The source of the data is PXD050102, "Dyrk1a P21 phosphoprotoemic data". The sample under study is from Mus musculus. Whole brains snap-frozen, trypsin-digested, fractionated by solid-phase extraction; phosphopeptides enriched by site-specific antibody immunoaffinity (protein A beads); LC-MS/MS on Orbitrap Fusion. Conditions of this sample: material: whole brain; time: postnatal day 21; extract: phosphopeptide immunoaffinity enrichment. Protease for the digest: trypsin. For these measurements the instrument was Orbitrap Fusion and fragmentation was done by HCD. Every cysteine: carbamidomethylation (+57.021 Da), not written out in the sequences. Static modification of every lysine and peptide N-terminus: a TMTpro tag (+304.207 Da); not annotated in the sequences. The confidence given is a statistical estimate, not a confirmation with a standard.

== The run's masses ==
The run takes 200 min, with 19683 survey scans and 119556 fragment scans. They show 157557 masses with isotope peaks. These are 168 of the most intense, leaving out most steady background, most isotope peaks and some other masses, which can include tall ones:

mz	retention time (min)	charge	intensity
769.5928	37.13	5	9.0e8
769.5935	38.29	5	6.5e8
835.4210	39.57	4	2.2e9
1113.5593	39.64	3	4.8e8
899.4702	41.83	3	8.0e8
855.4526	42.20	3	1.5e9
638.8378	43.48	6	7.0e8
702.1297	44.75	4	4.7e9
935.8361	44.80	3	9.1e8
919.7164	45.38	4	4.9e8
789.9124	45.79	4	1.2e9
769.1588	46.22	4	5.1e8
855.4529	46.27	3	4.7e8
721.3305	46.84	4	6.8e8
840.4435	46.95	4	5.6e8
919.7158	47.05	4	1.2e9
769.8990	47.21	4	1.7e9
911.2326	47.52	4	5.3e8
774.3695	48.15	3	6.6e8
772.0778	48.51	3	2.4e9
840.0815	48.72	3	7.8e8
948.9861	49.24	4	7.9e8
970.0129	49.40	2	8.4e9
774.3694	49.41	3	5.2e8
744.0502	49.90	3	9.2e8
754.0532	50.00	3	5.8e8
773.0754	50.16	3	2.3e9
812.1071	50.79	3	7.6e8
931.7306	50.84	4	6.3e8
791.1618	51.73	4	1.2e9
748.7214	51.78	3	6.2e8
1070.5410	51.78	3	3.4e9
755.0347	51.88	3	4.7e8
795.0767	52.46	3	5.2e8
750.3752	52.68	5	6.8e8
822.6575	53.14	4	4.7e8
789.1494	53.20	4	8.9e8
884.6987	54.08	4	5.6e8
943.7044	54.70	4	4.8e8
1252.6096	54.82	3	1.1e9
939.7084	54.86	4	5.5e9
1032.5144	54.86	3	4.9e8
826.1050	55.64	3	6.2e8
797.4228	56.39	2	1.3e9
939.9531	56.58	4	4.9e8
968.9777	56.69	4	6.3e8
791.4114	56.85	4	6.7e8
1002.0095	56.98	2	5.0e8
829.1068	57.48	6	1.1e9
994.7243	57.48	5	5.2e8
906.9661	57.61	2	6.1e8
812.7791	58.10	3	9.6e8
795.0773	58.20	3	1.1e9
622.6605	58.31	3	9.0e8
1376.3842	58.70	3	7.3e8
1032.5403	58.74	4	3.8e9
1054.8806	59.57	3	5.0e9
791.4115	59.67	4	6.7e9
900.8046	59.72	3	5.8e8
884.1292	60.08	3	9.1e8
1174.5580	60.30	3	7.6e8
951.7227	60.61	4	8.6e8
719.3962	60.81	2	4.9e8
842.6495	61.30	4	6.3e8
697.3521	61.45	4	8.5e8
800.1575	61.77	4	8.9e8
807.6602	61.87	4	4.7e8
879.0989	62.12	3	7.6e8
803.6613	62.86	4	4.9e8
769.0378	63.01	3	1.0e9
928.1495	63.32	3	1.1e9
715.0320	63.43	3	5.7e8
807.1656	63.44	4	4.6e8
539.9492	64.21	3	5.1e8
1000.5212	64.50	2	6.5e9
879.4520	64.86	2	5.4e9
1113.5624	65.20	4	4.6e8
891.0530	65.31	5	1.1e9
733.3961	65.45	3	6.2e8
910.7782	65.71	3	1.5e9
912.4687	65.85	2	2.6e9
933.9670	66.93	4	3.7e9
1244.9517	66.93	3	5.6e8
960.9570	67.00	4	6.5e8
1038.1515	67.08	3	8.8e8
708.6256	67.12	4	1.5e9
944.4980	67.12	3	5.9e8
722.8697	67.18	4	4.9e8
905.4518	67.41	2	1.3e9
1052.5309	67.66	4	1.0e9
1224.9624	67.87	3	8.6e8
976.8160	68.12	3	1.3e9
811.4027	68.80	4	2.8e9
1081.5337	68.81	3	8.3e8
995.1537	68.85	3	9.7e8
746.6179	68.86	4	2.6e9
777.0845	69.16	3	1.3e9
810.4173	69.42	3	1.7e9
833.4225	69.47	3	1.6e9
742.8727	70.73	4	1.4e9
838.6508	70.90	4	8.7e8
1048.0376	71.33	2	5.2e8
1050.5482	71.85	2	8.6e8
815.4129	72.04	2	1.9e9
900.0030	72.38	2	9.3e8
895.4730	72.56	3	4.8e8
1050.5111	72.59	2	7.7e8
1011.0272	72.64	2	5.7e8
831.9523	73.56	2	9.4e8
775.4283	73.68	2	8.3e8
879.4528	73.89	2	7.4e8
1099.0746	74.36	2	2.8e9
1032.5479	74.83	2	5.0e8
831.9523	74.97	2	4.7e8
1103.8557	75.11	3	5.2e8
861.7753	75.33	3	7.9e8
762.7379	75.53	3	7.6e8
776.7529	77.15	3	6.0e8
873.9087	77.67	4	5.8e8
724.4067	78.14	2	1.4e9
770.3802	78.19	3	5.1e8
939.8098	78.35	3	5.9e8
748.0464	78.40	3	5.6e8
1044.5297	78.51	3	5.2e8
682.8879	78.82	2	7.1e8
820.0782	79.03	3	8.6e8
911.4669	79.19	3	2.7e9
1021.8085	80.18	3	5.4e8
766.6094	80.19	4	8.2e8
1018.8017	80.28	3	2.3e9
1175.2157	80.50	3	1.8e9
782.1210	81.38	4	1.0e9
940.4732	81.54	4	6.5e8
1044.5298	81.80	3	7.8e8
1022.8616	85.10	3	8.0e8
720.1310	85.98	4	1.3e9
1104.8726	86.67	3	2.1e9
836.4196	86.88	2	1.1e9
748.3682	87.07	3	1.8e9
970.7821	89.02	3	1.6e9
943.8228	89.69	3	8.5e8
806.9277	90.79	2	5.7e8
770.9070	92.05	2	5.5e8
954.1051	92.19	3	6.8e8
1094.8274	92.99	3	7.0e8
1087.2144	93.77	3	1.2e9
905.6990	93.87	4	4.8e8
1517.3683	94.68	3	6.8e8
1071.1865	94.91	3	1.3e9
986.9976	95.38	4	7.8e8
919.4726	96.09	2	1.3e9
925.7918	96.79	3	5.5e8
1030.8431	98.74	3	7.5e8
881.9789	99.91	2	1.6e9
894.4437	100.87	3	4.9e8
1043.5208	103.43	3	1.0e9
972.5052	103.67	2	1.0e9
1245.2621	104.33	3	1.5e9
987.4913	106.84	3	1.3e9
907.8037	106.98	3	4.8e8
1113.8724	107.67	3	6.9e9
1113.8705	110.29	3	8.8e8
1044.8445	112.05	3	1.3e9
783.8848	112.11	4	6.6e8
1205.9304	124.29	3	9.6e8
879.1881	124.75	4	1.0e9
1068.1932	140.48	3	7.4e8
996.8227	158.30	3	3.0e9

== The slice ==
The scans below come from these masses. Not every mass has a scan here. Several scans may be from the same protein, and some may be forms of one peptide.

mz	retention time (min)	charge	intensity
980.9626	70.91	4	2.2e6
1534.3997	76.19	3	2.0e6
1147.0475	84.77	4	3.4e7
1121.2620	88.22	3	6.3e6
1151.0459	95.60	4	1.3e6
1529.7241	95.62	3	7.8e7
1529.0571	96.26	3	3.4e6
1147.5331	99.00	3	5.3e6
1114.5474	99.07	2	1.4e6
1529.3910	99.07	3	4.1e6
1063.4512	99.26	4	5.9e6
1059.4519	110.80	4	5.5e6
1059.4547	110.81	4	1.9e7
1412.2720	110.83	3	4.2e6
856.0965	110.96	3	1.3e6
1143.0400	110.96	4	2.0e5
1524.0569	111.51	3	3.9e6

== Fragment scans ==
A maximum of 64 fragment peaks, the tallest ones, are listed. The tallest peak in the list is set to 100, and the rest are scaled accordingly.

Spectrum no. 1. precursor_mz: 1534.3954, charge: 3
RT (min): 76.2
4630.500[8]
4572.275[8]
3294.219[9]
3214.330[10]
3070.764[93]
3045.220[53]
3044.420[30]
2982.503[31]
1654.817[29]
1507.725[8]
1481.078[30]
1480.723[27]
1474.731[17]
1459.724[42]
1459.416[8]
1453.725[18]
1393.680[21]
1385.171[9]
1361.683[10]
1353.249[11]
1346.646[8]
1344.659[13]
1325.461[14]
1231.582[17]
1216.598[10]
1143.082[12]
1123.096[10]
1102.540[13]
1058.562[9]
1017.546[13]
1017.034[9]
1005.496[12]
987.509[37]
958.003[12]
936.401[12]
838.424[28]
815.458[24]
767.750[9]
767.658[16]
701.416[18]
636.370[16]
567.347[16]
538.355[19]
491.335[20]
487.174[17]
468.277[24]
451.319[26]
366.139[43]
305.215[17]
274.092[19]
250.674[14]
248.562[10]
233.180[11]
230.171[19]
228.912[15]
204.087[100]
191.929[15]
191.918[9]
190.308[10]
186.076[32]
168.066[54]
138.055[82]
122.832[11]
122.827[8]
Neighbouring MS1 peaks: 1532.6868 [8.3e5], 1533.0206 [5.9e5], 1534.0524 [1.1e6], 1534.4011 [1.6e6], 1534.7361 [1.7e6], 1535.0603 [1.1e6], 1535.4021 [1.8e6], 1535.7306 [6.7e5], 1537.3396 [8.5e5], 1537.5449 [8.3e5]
ID: YVS(+79.97)SDGTEKEEVTM(+15.99)QGM(+15.99)PQEPVNIEDGDNYSK
Confidence in the match: 0.70
Other candidates: YVSS(+79.97)DGTEKEEVTM(+15.99)QGM(+15.99)PQEPVNIEDGDNYSK 0.15
Peak labels for the leading candidate: [(987.509, "y6"), (1654.817, "y12"), (838.424, "b5-H3PO4"), (451.319, "y1"), (815.458, "y4"), (468.277, "b1"), (538.355, "y2"), (701.416, "y3"), (305.215, "whole tag"), (1231.582, "y8"), (636.370, "b3-H3PO4"), (567.347, "b2"), (1102.540, "y7"), (1344.659, "y9"), (958.003, "b12-H3PO4++"), (936.401, "b5")]

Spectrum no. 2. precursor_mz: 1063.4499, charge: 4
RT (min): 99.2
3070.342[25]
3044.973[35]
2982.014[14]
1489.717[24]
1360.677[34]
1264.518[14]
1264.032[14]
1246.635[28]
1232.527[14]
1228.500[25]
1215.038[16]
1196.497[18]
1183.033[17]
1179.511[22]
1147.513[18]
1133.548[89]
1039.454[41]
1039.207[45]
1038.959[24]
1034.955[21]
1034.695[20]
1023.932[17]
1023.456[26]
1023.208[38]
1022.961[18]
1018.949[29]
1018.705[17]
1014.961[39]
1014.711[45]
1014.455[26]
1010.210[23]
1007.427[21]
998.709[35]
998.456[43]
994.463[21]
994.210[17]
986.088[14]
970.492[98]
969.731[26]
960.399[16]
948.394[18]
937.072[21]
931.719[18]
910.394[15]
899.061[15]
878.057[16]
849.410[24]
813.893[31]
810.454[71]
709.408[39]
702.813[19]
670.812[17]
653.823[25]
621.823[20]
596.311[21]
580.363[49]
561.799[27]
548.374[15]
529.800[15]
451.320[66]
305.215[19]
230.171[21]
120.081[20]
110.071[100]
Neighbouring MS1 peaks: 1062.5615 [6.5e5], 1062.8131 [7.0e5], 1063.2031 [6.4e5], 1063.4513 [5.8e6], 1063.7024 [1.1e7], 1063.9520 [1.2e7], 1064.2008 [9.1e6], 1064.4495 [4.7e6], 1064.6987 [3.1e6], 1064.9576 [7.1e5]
ID: M(+15.99)QSIARDS(+79.97)DEGS(+79.97)EEEFFDAHENLYCTEEK
Confidence in the match: 0.80
Other candidates: M(+15.99)QS(+79.97)IARDSDEGS(+79.97)EEEFFDAHENLYCTEEK 0.15
Peak labels for the leading candidate: [(110.071, "immonium H"), (970.492, "y5"), (1133.548, "y6"), (810.454, "y4"), (451.320, "y1"), (580.363, "y2"), (1039.207, "prec-H3PO4++++ M+1"), (1039.454, "prec-H3PO4++++ M+2"), (709.408, "y3"), (1360.677, "y8"), (813.893, "y10++"), (1246.635, "y7"), (561.799, "b7++"), (1228.500, "b18-H3PO4++"), (653.823, "b9-H3PO4++"), (849.410, "y11++"), (1489.717, "y9"), (1038.959, "prec-H3PO4++++"), (596.311, "b8-H3PO4++"), (120.081, "immonium F"), (702.813, "b9++"), (305.215, "whole tag"), (1183.033, "y16++")]

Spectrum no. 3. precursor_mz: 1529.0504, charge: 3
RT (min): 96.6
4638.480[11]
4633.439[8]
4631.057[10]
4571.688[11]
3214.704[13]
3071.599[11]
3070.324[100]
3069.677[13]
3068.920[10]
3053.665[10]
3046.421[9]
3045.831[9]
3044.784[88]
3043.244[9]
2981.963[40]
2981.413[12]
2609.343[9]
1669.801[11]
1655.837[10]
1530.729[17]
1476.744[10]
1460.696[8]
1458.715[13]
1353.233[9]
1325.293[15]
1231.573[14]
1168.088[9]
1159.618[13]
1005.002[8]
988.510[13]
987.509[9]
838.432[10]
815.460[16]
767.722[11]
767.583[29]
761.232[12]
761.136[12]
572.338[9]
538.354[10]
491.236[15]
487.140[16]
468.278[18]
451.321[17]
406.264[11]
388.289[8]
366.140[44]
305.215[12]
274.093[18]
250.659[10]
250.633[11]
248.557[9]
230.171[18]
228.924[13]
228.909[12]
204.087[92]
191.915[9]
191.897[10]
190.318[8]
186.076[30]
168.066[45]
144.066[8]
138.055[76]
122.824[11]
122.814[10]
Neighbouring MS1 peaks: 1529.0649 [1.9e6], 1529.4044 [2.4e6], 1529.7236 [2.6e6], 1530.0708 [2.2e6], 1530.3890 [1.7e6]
ID: YVSS(+79.97)DGTEKEEVTM(+15.99)QGMPQEPVNIEDGDNYSK
Confidence in the match: 0.30
Other candidates: YVS(+79.97)SDGTEKEEVTMQGM(+15.99)PQEPVNIEDGDNYSK 0.25; YVS(+79.97)SDGTEKEEVTM(+15.99)QGMPQEPVNIEDGDNYSK 0.25; YVSSDGT(+79.97)EKEEVTM(+15.99)QGMPQEPVNIEDGDNYSK 0.05
Peak labels for the leading candidate: [(468.278, "b1"), (451.321, "y1"), (815.460, "y4"), (1231.573, "y8"), (1458.715, "y10"), (305.215, "whole tag"), (1655.837, "b9"), (838.432, "b5-H3PO4"), (538.354, "y2"), (987.509, "y6"), (1005.002, "y15++")]

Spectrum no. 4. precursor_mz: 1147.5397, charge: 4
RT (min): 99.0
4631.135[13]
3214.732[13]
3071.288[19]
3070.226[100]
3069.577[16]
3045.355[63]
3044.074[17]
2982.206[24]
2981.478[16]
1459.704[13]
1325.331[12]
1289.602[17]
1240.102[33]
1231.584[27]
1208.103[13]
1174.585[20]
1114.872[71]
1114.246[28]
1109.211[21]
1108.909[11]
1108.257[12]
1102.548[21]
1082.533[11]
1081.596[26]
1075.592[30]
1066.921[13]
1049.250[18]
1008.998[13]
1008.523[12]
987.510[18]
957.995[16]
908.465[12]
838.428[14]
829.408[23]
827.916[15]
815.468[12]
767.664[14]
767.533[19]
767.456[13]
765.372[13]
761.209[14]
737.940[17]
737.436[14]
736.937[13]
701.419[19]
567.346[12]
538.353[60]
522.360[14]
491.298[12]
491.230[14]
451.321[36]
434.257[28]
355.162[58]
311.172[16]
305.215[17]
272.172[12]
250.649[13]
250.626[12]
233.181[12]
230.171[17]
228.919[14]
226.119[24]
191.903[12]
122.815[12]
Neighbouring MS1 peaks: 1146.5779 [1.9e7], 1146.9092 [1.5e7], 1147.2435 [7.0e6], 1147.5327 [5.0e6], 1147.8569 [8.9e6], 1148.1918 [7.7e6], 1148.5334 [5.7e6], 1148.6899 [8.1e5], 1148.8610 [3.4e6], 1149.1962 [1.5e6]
ID: YVS(+79.97)SDGTEKEEVTM(+15.99)QGMPQEPVNIEDGDNYSK with an M+2 precursor
Confidence in the match: 0.60
Other candidates: YVS(+79.97)SDGTEKEEVTMQGM(+15.99)PQEPVNIEDGDNYSK with an M+2 precursor 0.10; YVSS(+79.97)DGTEKEEVTMQGM(+15.99)PQEPVNIEDGDNYSK with an M+2 precursor 0.10; something unlisted 0.20
Peak labels for the leading candidate: [(538.353, "y2"), (355.162, "int(PQE)"), (451.321, "y1"), (1240.102, "b17-H3PO4++"), (1231.584, "y8"), (1102.548, "y7"), (1174.585, "b16-H3PO4++"), (701.419, "y3"), (987.510, "y6"), (305.215, "whole tag"), (957.995, "b12-H3PO4++"), (311.172, "int(PVN)"), (827.916, "y12++"), (838.428, "b5-H3PO4"), (567.346, "b2"), (1008.523, "b13-H3PO4++"), (815.468, "y4"), (908.465, "b11-H3PO4++")]

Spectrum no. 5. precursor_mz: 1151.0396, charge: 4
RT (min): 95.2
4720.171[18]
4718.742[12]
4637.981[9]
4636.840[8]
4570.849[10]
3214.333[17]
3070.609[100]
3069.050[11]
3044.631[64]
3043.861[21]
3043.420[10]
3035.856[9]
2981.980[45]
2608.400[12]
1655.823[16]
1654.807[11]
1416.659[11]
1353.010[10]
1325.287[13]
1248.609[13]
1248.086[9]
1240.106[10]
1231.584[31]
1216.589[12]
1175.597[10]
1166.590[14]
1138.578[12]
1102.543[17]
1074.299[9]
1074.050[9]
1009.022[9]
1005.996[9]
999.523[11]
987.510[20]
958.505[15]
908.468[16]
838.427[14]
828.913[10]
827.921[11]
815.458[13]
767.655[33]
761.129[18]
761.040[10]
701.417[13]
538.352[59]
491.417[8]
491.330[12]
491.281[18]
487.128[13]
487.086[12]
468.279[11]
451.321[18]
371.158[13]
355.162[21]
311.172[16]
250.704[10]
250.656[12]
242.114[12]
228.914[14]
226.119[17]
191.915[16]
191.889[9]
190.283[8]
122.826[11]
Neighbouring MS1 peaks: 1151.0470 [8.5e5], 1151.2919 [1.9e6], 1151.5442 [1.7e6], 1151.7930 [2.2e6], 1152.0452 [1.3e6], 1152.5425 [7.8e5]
ID: YVS(+79.97)SDGTEKEEVTM(+15.99)QGM(+15.99)PQEPVNIEDGDNYSK
Confidence in the match: 0.45
Other candidates: YVSS(+79.97)DGTEKEEVTM(+15.99)QGM(+15.99)PQEPVNIEDGDNYSK 0.35; YVSSDGT(+79.97)EKEEVTM(+15.99)QGM(+15.99)PQEPVNIEDGDNYSK 0.05
Peak labels for the leading candidate: [(538.352, "y2"), (1231.584, "y8"), (355.162, "int(PQE)"), (987.510, "y6"), (451.321, "y1"), (1102.543, "y7"), (311.172, "int(PVN)"), (908.468, "b11-H3PO4++"), (1655.823, "b9"), (838.427, "b5-H3PO4"), (815.458, "y4"), (701.417, "y3"), (1654.807, "y12"), (468.279, "b1"), (827.921, "y12++"), (1248.086, "b17-H3PO4++")]

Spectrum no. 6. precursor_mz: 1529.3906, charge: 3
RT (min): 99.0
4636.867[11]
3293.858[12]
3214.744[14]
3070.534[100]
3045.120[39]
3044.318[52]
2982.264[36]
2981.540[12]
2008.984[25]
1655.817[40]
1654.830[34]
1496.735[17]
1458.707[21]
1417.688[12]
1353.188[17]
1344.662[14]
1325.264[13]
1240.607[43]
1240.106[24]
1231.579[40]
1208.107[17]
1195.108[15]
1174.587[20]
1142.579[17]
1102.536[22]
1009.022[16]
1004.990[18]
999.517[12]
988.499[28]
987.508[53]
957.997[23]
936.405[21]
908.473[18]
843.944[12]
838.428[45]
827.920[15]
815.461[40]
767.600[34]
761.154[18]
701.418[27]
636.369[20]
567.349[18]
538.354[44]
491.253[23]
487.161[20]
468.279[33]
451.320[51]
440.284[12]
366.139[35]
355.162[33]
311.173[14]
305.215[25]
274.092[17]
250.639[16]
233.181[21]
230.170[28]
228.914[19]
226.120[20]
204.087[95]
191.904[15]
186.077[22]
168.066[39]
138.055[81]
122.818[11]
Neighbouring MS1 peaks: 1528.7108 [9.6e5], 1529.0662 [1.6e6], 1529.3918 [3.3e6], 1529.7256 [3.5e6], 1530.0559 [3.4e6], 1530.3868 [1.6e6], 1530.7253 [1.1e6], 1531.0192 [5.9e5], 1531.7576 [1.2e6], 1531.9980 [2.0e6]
ID: YVS(+79.97)SDGTEKEEVTM(+15.99)QGMPQEPVNIEDGDNYSK with an M+1 precursor
Confidence in the match: 0.85
Other candidates: YVS(+79.97)SDGTEKEEVTMQGM(+15.99)PQEPVNIEDGDNYSK with an M+1 precursor 0.10
Peak labels for the leading candidate: [(987.508, "y6"), (451.320, "y1"), (838.428, "b5-H3PO4"), (538.354, "y2"), (1240.607, "b17-H3PO4++ M+1"), (1231.579, "y8"), (815.461, "y4"), (1655.817, "b9"), (1654.830, "y12"), (468.279, "b1"), (355.162, "int(PQE)"), (701.418, "y3"), (2008.984, "y15"), (305.215, "whole tag"), (1240.106, "b17-H3PO4++"), (957.997, "b12-H3PO4++"), (1102.536, "y7"), (1458.707, "y10"), (936.405, "b5"), (1174.587, "b16-H3PO4++"), (636.369, "b3-H3PO4"), (908.473, "b11-H3PO4++"), (567.349, "b2"), (1004.990, "y15++"), (827.920, "y12++"), (311.173, "int(PVN)"), (1344.662, "y9"), (843.944, "b10-H3PO4++"), (440.284, "a1")]

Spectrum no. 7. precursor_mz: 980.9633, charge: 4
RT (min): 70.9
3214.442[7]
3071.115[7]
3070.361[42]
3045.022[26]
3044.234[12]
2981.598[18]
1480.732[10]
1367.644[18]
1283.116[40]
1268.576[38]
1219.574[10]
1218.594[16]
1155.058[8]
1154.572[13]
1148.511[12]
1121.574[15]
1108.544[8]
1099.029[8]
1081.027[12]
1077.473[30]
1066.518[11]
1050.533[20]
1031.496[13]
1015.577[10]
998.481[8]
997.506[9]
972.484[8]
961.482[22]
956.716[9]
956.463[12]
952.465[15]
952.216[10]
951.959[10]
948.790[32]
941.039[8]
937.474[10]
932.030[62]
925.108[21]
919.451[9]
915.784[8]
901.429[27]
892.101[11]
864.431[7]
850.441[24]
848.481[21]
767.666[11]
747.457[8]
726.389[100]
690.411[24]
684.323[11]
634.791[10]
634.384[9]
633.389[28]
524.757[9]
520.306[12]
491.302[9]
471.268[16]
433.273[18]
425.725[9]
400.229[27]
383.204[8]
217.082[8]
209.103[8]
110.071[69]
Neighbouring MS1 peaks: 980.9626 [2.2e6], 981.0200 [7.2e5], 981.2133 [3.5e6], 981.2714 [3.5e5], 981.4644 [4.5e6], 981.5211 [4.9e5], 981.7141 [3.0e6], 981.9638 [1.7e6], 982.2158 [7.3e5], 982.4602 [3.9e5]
ID: QSLGCSESDVLQTHNTVFQEHAAPSS(+79.97)PGTAPAGR
Confidence in the match: 0.85
Other candidates: QSLGCSESDVLQTHNTVFQEHAAPS(+79.97)SPGTAPAGR 0.15
Peak labels for the leading candidate: [(726.389, "y8"), (110.071, "immonium H"), (1283.116, "b20++"), (1268.576, "b9"), (948.790, "b23+++"), (1077.473, "y11"), (633.389, "b3"), (400.229, "y4"), (901.429, "b21+++"), (690.411, "b4"), (850.441, "b5"), (925.108, "b22+++"), (1050.533, "y12-H3PO4"), (1367.644, "b10"), (433.273, "b1"), (1218.594, "b19++"), (471.268, "y5"), (1121.574, "y13-H3PO4"), (1031.496, "b16++"), (1154.572, "b18++"), (956.463, "prec-H3PO4++++"), (1081.027, "b17++"), (520.306, "b2"), (1148.511, "y12"), (1066.518, "b7"), (1480.732, "b11"), (937.474, "b6"), (956.716, "prec-H3PO4++++ M+1"), (383.204, "y4-NH3"), (209.103, "int(HA)"), (217.082, "int(SE)")]

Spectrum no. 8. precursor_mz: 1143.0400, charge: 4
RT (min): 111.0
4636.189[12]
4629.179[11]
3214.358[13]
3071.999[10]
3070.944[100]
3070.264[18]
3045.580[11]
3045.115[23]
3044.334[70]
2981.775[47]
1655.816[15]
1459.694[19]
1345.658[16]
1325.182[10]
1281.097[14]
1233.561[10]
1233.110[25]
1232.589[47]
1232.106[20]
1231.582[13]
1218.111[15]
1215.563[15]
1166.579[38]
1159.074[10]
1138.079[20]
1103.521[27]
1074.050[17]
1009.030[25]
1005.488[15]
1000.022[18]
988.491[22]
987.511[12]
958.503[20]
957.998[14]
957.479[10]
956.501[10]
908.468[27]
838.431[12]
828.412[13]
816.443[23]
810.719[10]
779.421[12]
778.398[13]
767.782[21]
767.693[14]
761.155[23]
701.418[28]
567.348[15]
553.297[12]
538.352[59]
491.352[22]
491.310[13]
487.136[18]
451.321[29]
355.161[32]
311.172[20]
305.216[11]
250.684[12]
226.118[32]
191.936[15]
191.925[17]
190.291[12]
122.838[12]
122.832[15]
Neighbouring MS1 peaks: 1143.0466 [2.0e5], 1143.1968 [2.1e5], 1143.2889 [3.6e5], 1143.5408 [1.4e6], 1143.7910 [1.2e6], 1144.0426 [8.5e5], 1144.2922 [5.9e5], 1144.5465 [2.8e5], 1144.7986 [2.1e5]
ID: YVS(+79.97)SDGTEKEEVTMQGMPQEPVNIEDGDNYSK
Confidence in the match: 0.40
Other candidates: YVSS(+79.97)DGTEKEEVTMQGMPQEPVNIEDGDNYSK 0.40; YVSSDGT(+79.97)EKEEVTMQGMPQEPVNIEDGDNYSK 0.05
Peak labels for the leading candidate: [(538.352, "y2"), (1166.579, "b16-H3PO4++"), (355.161, "int(PQE)"), (451.321, "y1"), (701.418, "y3"), (908.468, "b11-H3PO4++"), (1232.106, "b17-H3PO4++"), (1138.079, "b15-H3PO4++"), (958.503, "b12-H3PO4++ M+1"), (311.172, "int(PVN)"), (1074.050, "b14-H3PO4++"), (1655.816, "b9"), (1215.563, "b16++"), (567.348, "b2"), (1281.097, "b17++"), (957.998, "b12-H3PO4++"), (1231.582, "y8"), (828.412, "b9++"), (838.431, "b5-H3PO4"), (987.511, "y6"), (779.421, "b9-H3PO4++"), (553.297, "int(PVNIE)"), (305.216, "whole tag")]

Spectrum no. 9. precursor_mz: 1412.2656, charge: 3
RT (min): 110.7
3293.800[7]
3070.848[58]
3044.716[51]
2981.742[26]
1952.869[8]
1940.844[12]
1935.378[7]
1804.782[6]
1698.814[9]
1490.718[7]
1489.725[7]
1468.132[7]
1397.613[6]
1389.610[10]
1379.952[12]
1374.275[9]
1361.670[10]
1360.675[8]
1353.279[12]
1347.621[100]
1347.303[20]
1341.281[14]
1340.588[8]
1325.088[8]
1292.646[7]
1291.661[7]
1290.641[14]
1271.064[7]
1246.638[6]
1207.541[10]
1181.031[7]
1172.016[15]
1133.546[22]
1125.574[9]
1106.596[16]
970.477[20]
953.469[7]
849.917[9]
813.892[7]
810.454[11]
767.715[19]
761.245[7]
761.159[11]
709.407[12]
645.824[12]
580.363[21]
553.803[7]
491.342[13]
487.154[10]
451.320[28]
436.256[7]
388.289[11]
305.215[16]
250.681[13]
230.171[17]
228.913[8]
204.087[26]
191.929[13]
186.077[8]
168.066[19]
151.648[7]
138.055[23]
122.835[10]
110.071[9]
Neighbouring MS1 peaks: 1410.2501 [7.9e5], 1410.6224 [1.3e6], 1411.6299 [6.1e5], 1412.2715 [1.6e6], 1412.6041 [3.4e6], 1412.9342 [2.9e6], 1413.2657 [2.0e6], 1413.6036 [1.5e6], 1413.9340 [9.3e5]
ID: MQSIARDS(+79.97)DEGS(+79.97)EEEFFDAHENLYCTEEK
Confidence in the match: 0.90
Other candidates: -
Peak labels: [(451.320, "y1"), (1133.546, "y6"), (580.363, "y2"), (970.477, "y5"), (305.215, "whole tag"), (1106.596, "b7"), (1290.641, "b9-H3PO4"), (645.824, "b9-H3PO4++"), (709.407, "y3"), (810.454, "y4"), (1361.670, "y8 M+1"), (110.071, "immonium H"), (1360.675, "y8"), (436.256, "b1"), (1490.718, "y9 M+1"), (813.892, "y10++"), (1489.725, "y9"), (553.803, "b7++"), (1246.638, "y7")]

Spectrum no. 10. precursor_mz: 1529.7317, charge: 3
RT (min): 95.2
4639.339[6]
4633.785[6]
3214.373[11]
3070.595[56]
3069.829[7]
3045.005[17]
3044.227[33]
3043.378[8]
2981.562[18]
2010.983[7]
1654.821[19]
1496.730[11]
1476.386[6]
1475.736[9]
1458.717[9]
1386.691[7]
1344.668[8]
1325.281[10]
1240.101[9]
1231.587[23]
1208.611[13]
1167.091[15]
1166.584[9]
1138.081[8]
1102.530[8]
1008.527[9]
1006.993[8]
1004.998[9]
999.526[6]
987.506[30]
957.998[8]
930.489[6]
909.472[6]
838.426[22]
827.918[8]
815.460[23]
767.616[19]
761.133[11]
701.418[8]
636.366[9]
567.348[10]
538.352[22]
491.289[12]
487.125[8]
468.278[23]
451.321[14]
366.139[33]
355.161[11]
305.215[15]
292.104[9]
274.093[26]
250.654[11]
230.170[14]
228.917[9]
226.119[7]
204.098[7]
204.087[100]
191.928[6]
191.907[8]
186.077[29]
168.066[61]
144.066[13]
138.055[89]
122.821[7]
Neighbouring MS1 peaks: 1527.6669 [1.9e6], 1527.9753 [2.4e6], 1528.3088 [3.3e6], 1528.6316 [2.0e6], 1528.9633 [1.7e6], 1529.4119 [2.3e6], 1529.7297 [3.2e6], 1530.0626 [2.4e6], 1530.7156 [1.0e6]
ID: YVSS(+79.97)DGTEKEEVTMQGM(+15.99)PQEPVNIEDGDNYSK with an M+2 precursor
Confidence in the match: 0.95
Other candidates: -
Peak labels: [(987.506, "y6"), (815.460, "y4"), (468.278, "b1"), (1231.587, "y8"), (838.426, "b5-H3PO4"), (538.352, "y2"), (1654.821, "y12"), (305.215, "whole tag"), (1167.091, "b16-H3PO4++ M+1"), (451.321, "y1"), (355.161, "int(PQE)"), (567.348, "b2"), (1008.527, "b13-H3PO4++"), (1166.584, "b16-H3PO4++"), (1240.101, "b17-H3PO4++"), (1458.717, "y10"), (636.366, "b3-H2O"), (1004.998, "y15++"), (1102.530, "y7"), (1006.993, "b12++"), (957.998, "b12-H3PO4++"), (1344.668, "y9"), (827.918, "y12++"), (1138.081, "b15-H3PO4++"), (701.418, "y3"), (930.489, "y5")]

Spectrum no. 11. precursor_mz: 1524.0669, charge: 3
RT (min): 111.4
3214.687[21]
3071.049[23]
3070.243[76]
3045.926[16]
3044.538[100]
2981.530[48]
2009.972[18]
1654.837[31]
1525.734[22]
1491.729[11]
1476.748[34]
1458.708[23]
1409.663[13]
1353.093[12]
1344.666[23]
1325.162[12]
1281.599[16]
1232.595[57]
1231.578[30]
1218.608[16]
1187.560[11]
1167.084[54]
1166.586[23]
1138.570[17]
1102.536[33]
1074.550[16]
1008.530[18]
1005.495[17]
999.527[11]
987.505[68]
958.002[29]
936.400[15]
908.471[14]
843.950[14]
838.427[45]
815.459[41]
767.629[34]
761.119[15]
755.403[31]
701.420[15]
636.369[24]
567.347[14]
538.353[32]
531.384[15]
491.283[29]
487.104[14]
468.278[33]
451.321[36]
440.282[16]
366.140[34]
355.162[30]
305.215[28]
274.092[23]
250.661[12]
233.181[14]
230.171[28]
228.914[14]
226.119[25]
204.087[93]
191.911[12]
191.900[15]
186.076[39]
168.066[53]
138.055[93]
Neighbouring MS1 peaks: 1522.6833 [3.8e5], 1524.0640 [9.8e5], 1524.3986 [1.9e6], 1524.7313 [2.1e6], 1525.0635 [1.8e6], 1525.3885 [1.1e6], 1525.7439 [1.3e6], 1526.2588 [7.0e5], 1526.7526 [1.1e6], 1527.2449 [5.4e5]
ID: YVS(+79.97)SDGTEKEEVTMQ(+0.98)GMPQEPVNIEDGDNYSK
Confidence in the match: 0.65
Other candidates: YVS(+79.97)SDGTEKEEVTMQGMPQ(+0.98)EPVNIEDGDNYSK 0.15; something unlisted 0.20
Peak labels for the leading candidate: [(987.505, "y6"), (1232.595, "b17-H3PO4++"), (1167.084, "b16-H3PO4++"), (838.427, "b5-H3PO4"), (815.459, "y4"), (451.321, "y1"), (1102.536, "y7"), (468.278, "b1"), (538.353, "y2"), (1654.837, "y12"), (355.162, "int(PQE)"), (1231.578, "y8"), (958.002, "b12-H3PO4++"), (305.215, "whole tag"), (636.369, "b3-H3PO4"), (1458.708, "y10"), (1344.666, "y9"), (1008.530, "b13-H3PO4++"), (1138.570, "b15-H3PO4++"), (1281.599, "b17++"), (440.282, "a1"), (936.400, "b5"), (701.420, "y3"), (843.950, "b10-H3PO4++"), (567.347, "b2"), (908.471, "b11-H3PO4++"), (1187.560, "b15++")]

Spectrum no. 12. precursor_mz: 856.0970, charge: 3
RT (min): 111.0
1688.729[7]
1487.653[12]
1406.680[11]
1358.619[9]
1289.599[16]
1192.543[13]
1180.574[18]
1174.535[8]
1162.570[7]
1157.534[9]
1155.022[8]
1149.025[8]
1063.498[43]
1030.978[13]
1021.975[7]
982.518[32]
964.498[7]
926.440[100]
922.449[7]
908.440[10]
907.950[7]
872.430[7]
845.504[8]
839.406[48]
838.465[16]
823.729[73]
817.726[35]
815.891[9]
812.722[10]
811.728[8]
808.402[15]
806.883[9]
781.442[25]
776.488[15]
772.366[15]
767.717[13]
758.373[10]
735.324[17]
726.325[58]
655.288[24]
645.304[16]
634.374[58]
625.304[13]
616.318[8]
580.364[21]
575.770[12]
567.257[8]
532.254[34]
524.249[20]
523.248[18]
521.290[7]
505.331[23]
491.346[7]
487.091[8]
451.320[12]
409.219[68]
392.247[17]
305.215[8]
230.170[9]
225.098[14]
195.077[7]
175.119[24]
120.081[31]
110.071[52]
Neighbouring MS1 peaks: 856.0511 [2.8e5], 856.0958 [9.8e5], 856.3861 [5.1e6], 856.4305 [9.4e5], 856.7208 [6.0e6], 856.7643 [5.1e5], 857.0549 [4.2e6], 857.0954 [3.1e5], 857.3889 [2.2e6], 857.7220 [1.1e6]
ID: TDTGENNNVFNLS(+79.97)PVEK
Confidence in the match: 0.90
Other candidates: -
Peak labels: [(120.081, "immonium F"), (580.364, "y2"), (776.488, "y4"), (808.402, "b5"), (451.320, "y1"), (845.504, "y5-H3PO4"), (305.215, "whole tag"), (922.449, "b6"), (521.290, "b2")]

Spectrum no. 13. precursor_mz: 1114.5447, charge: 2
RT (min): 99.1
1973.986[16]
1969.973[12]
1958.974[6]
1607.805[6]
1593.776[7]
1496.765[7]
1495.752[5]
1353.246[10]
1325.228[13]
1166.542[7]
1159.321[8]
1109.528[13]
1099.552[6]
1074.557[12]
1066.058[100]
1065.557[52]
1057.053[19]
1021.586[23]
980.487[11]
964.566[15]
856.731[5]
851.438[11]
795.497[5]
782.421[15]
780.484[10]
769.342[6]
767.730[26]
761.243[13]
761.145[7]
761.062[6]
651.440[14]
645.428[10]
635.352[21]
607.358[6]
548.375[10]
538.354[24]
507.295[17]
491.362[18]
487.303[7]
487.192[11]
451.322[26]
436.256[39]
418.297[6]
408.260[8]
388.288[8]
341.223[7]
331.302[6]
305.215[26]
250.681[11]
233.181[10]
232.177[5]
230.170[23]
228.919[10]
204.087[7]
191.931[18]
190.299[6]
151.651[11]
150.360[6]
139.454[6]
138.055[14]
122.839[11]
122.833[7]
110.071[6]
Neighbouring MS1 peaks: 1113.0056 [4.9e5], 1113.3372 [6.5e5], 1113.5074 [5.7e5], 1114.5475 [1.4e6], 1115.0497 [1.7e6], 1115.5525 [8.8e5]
ID: MAQFS(+79.97)EEGPSELSK
Confidence in the match: 0.99
Other candidates: -
Peak labels: [(1066.058, "prec-H3PO4++ M+1"), (1065.557, "prec-H3PO4++"), (436.256, "b1"), (451.322, "y1"), (305.215, "whole tag"), (538.354, "y2"), (1021.586, "y7"), (635.352, "b3"), (507.295, "b2"), (964.566, "y6"), (782.421, "b4"), (651.440, "y3"), (1109.528, "b7-H3PO4"), (851.438, "b5-H3PO4"), (980.487, "b6-H3PO4"), (780.484, "y4"), (408.260, "a1"), (1496.765, "y11-H3PO4 M+1"), (1166.542, "b8-H3PO4"), (607.358, "a3"), (1495.752, "y11-H3PO4")]

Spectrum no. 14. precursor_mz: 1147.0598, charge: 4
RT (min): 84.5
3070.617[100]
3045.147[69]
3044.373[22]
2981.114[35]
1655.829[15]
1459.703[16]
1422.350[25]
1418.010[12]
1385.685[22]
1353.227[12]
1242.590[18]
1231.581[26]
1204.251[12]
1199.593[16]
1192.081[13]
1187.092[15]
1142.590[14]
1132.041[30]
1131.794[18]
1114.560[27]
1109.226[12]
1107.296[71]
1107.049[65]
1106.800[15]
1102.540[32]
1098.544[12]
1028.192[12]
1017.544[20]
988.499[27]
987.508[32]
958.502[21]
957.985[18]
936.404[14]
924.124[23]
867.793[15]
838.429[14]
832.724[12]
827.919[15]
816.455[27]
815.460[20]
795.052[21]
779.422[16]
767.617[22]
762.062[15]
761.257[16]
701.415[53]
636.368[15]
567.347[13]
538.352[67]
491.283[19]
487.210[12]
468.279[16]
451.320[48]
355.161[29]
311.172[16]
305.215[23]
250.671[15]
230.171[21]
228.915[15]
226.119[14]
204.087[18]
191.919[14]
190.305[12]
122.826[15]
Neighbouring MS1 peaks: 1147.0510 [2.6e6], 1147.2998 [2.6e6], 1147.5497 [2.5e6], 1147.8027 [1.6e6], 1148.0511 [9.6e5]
ID: YVS(+79.97)SDGTEKEEVTM(+15.99)QGMPQEPVNIEDGDNYSK
Confidence in the match: 0.40
Other candidates: YVS(+79.97)SDGTEKEEVTMQGM(+15.99)PQEPVNIEDGDNYSK 0.40; YVSS(+79.97)DGTEKEEVTM(+15.99)QGMPQEPVNIEDGDNYSK 0.05
Peak labels for the leading candidate: [(538.352, "y2"), (701.415, "y3"), (451.320, "y1"), (1102.540, "y7"), (987.508, "y6"), (355.161, "int(PQE)"), (1231.581, "y8"), (305.215, "whole tag"), (815.460, "y4"), (468.279, "b1"), (311.172, "int(PVN)"), (779.422, "b9-H3PO4++"), (1655.829, "b9"), (636.368, "b3-H3PO4"), (827.919, "y12++"), (838.429, "b5-H3PO4"), (936.404, "b5"), (567.347, "b2")]

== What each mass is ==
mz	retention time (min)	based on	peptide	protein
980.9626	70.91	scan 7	QSLGCSESDVLQTHNTVFQEHAAPSS(+79.97)PGTAPAGR (site uncertain)	a variant or close relative of Pitpnm2
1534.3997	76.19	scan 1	YVS(+79.97)SDGTEKEEVTM(+15.99)QGM(+15.99)PQEPVNIEDGDNYSK (site uncertain)	Ank2
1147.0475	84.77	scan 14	YVS(+79.97)SDGTEKEEVTM(+15.99)QGMPQEPVNIEDGDNYSK (site uncertain)	Ank2
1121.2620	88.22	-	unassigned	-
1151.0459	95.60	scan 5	YVS(+79.97)SDGTEKEEVTM(+15.99)QGM(+15.99)PQEPVNIEDGDNYSK (site uncertain)	Ank2
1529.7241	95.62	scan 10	YVSS(+79.97)DGTEKEEVTMQGM(+15.99)PQEPVNIEDGDNYSK with an M+2 precursor	Ank2
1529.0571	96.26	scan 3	YVSS(+79.97)DGTEKEEVTM(+15.99)QGMPQEPVNIEDGDNYSK (site uncertain)	Ank2
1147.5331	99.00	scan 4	YVS(+79.97)SDGTEKEEVTM(+15.99)QGMPQEPVNIEDGDNYSK with an M+2 precursor (site uncertain)	Ank2
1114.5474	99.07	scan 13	MAQFS(+79.97)EEGPSELSK	Pitpnm2
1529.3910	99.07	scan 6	YVS(+79.97)SDGTEKEEVTM(+15.99)QGMPQEPVNIEDGDNYSK with an M+1 precursor (site uncertain)	Ank2
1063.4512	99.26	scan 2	M(+15.99)QSIARDS(+79.97)DEGS(+79.97)EEEFFDAHENLYCTEEK (site uncertain)	Pitpnm2
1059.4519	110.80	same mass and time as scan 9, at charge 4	MQSIARDS(+79.97)DEGS(+79.97)EEEFFDAHENLYCTEEK	Pitpnm2
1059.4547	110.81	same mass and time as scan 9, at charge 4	MQSIARDS(+79.97)DEGS(+79.97)EEEFFDAHENLYCTEEK	Pitpnm2
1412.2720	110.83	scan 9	MQSIARDS(+79.97)DEGS(+79.97)EEEFFDAHENLYCTEEK	Pitpnm2
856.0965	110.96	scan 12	TDTGENNNVFNLS(+79.97)PVEK	Pitpnm2
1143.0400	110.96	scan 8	YVS(+79.97)SDGTEKEEVTMQGMPQEPVNIEDGDNYSK (site uncertain)	Ank2
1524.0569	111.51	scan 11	YVS(+79.97)SDGTEKEEVTMQ(+0.98)GMPQEPVNIEDGDNYSK (uncertain)	Ank2

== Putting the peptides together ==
- Scans 2, 7, 9, 12 and 13: 4 peptides of Membrane-associated phosphatidylinositol transfer protein 2 (Pitpnm2, Q6ZPQ6) or of its close relatives.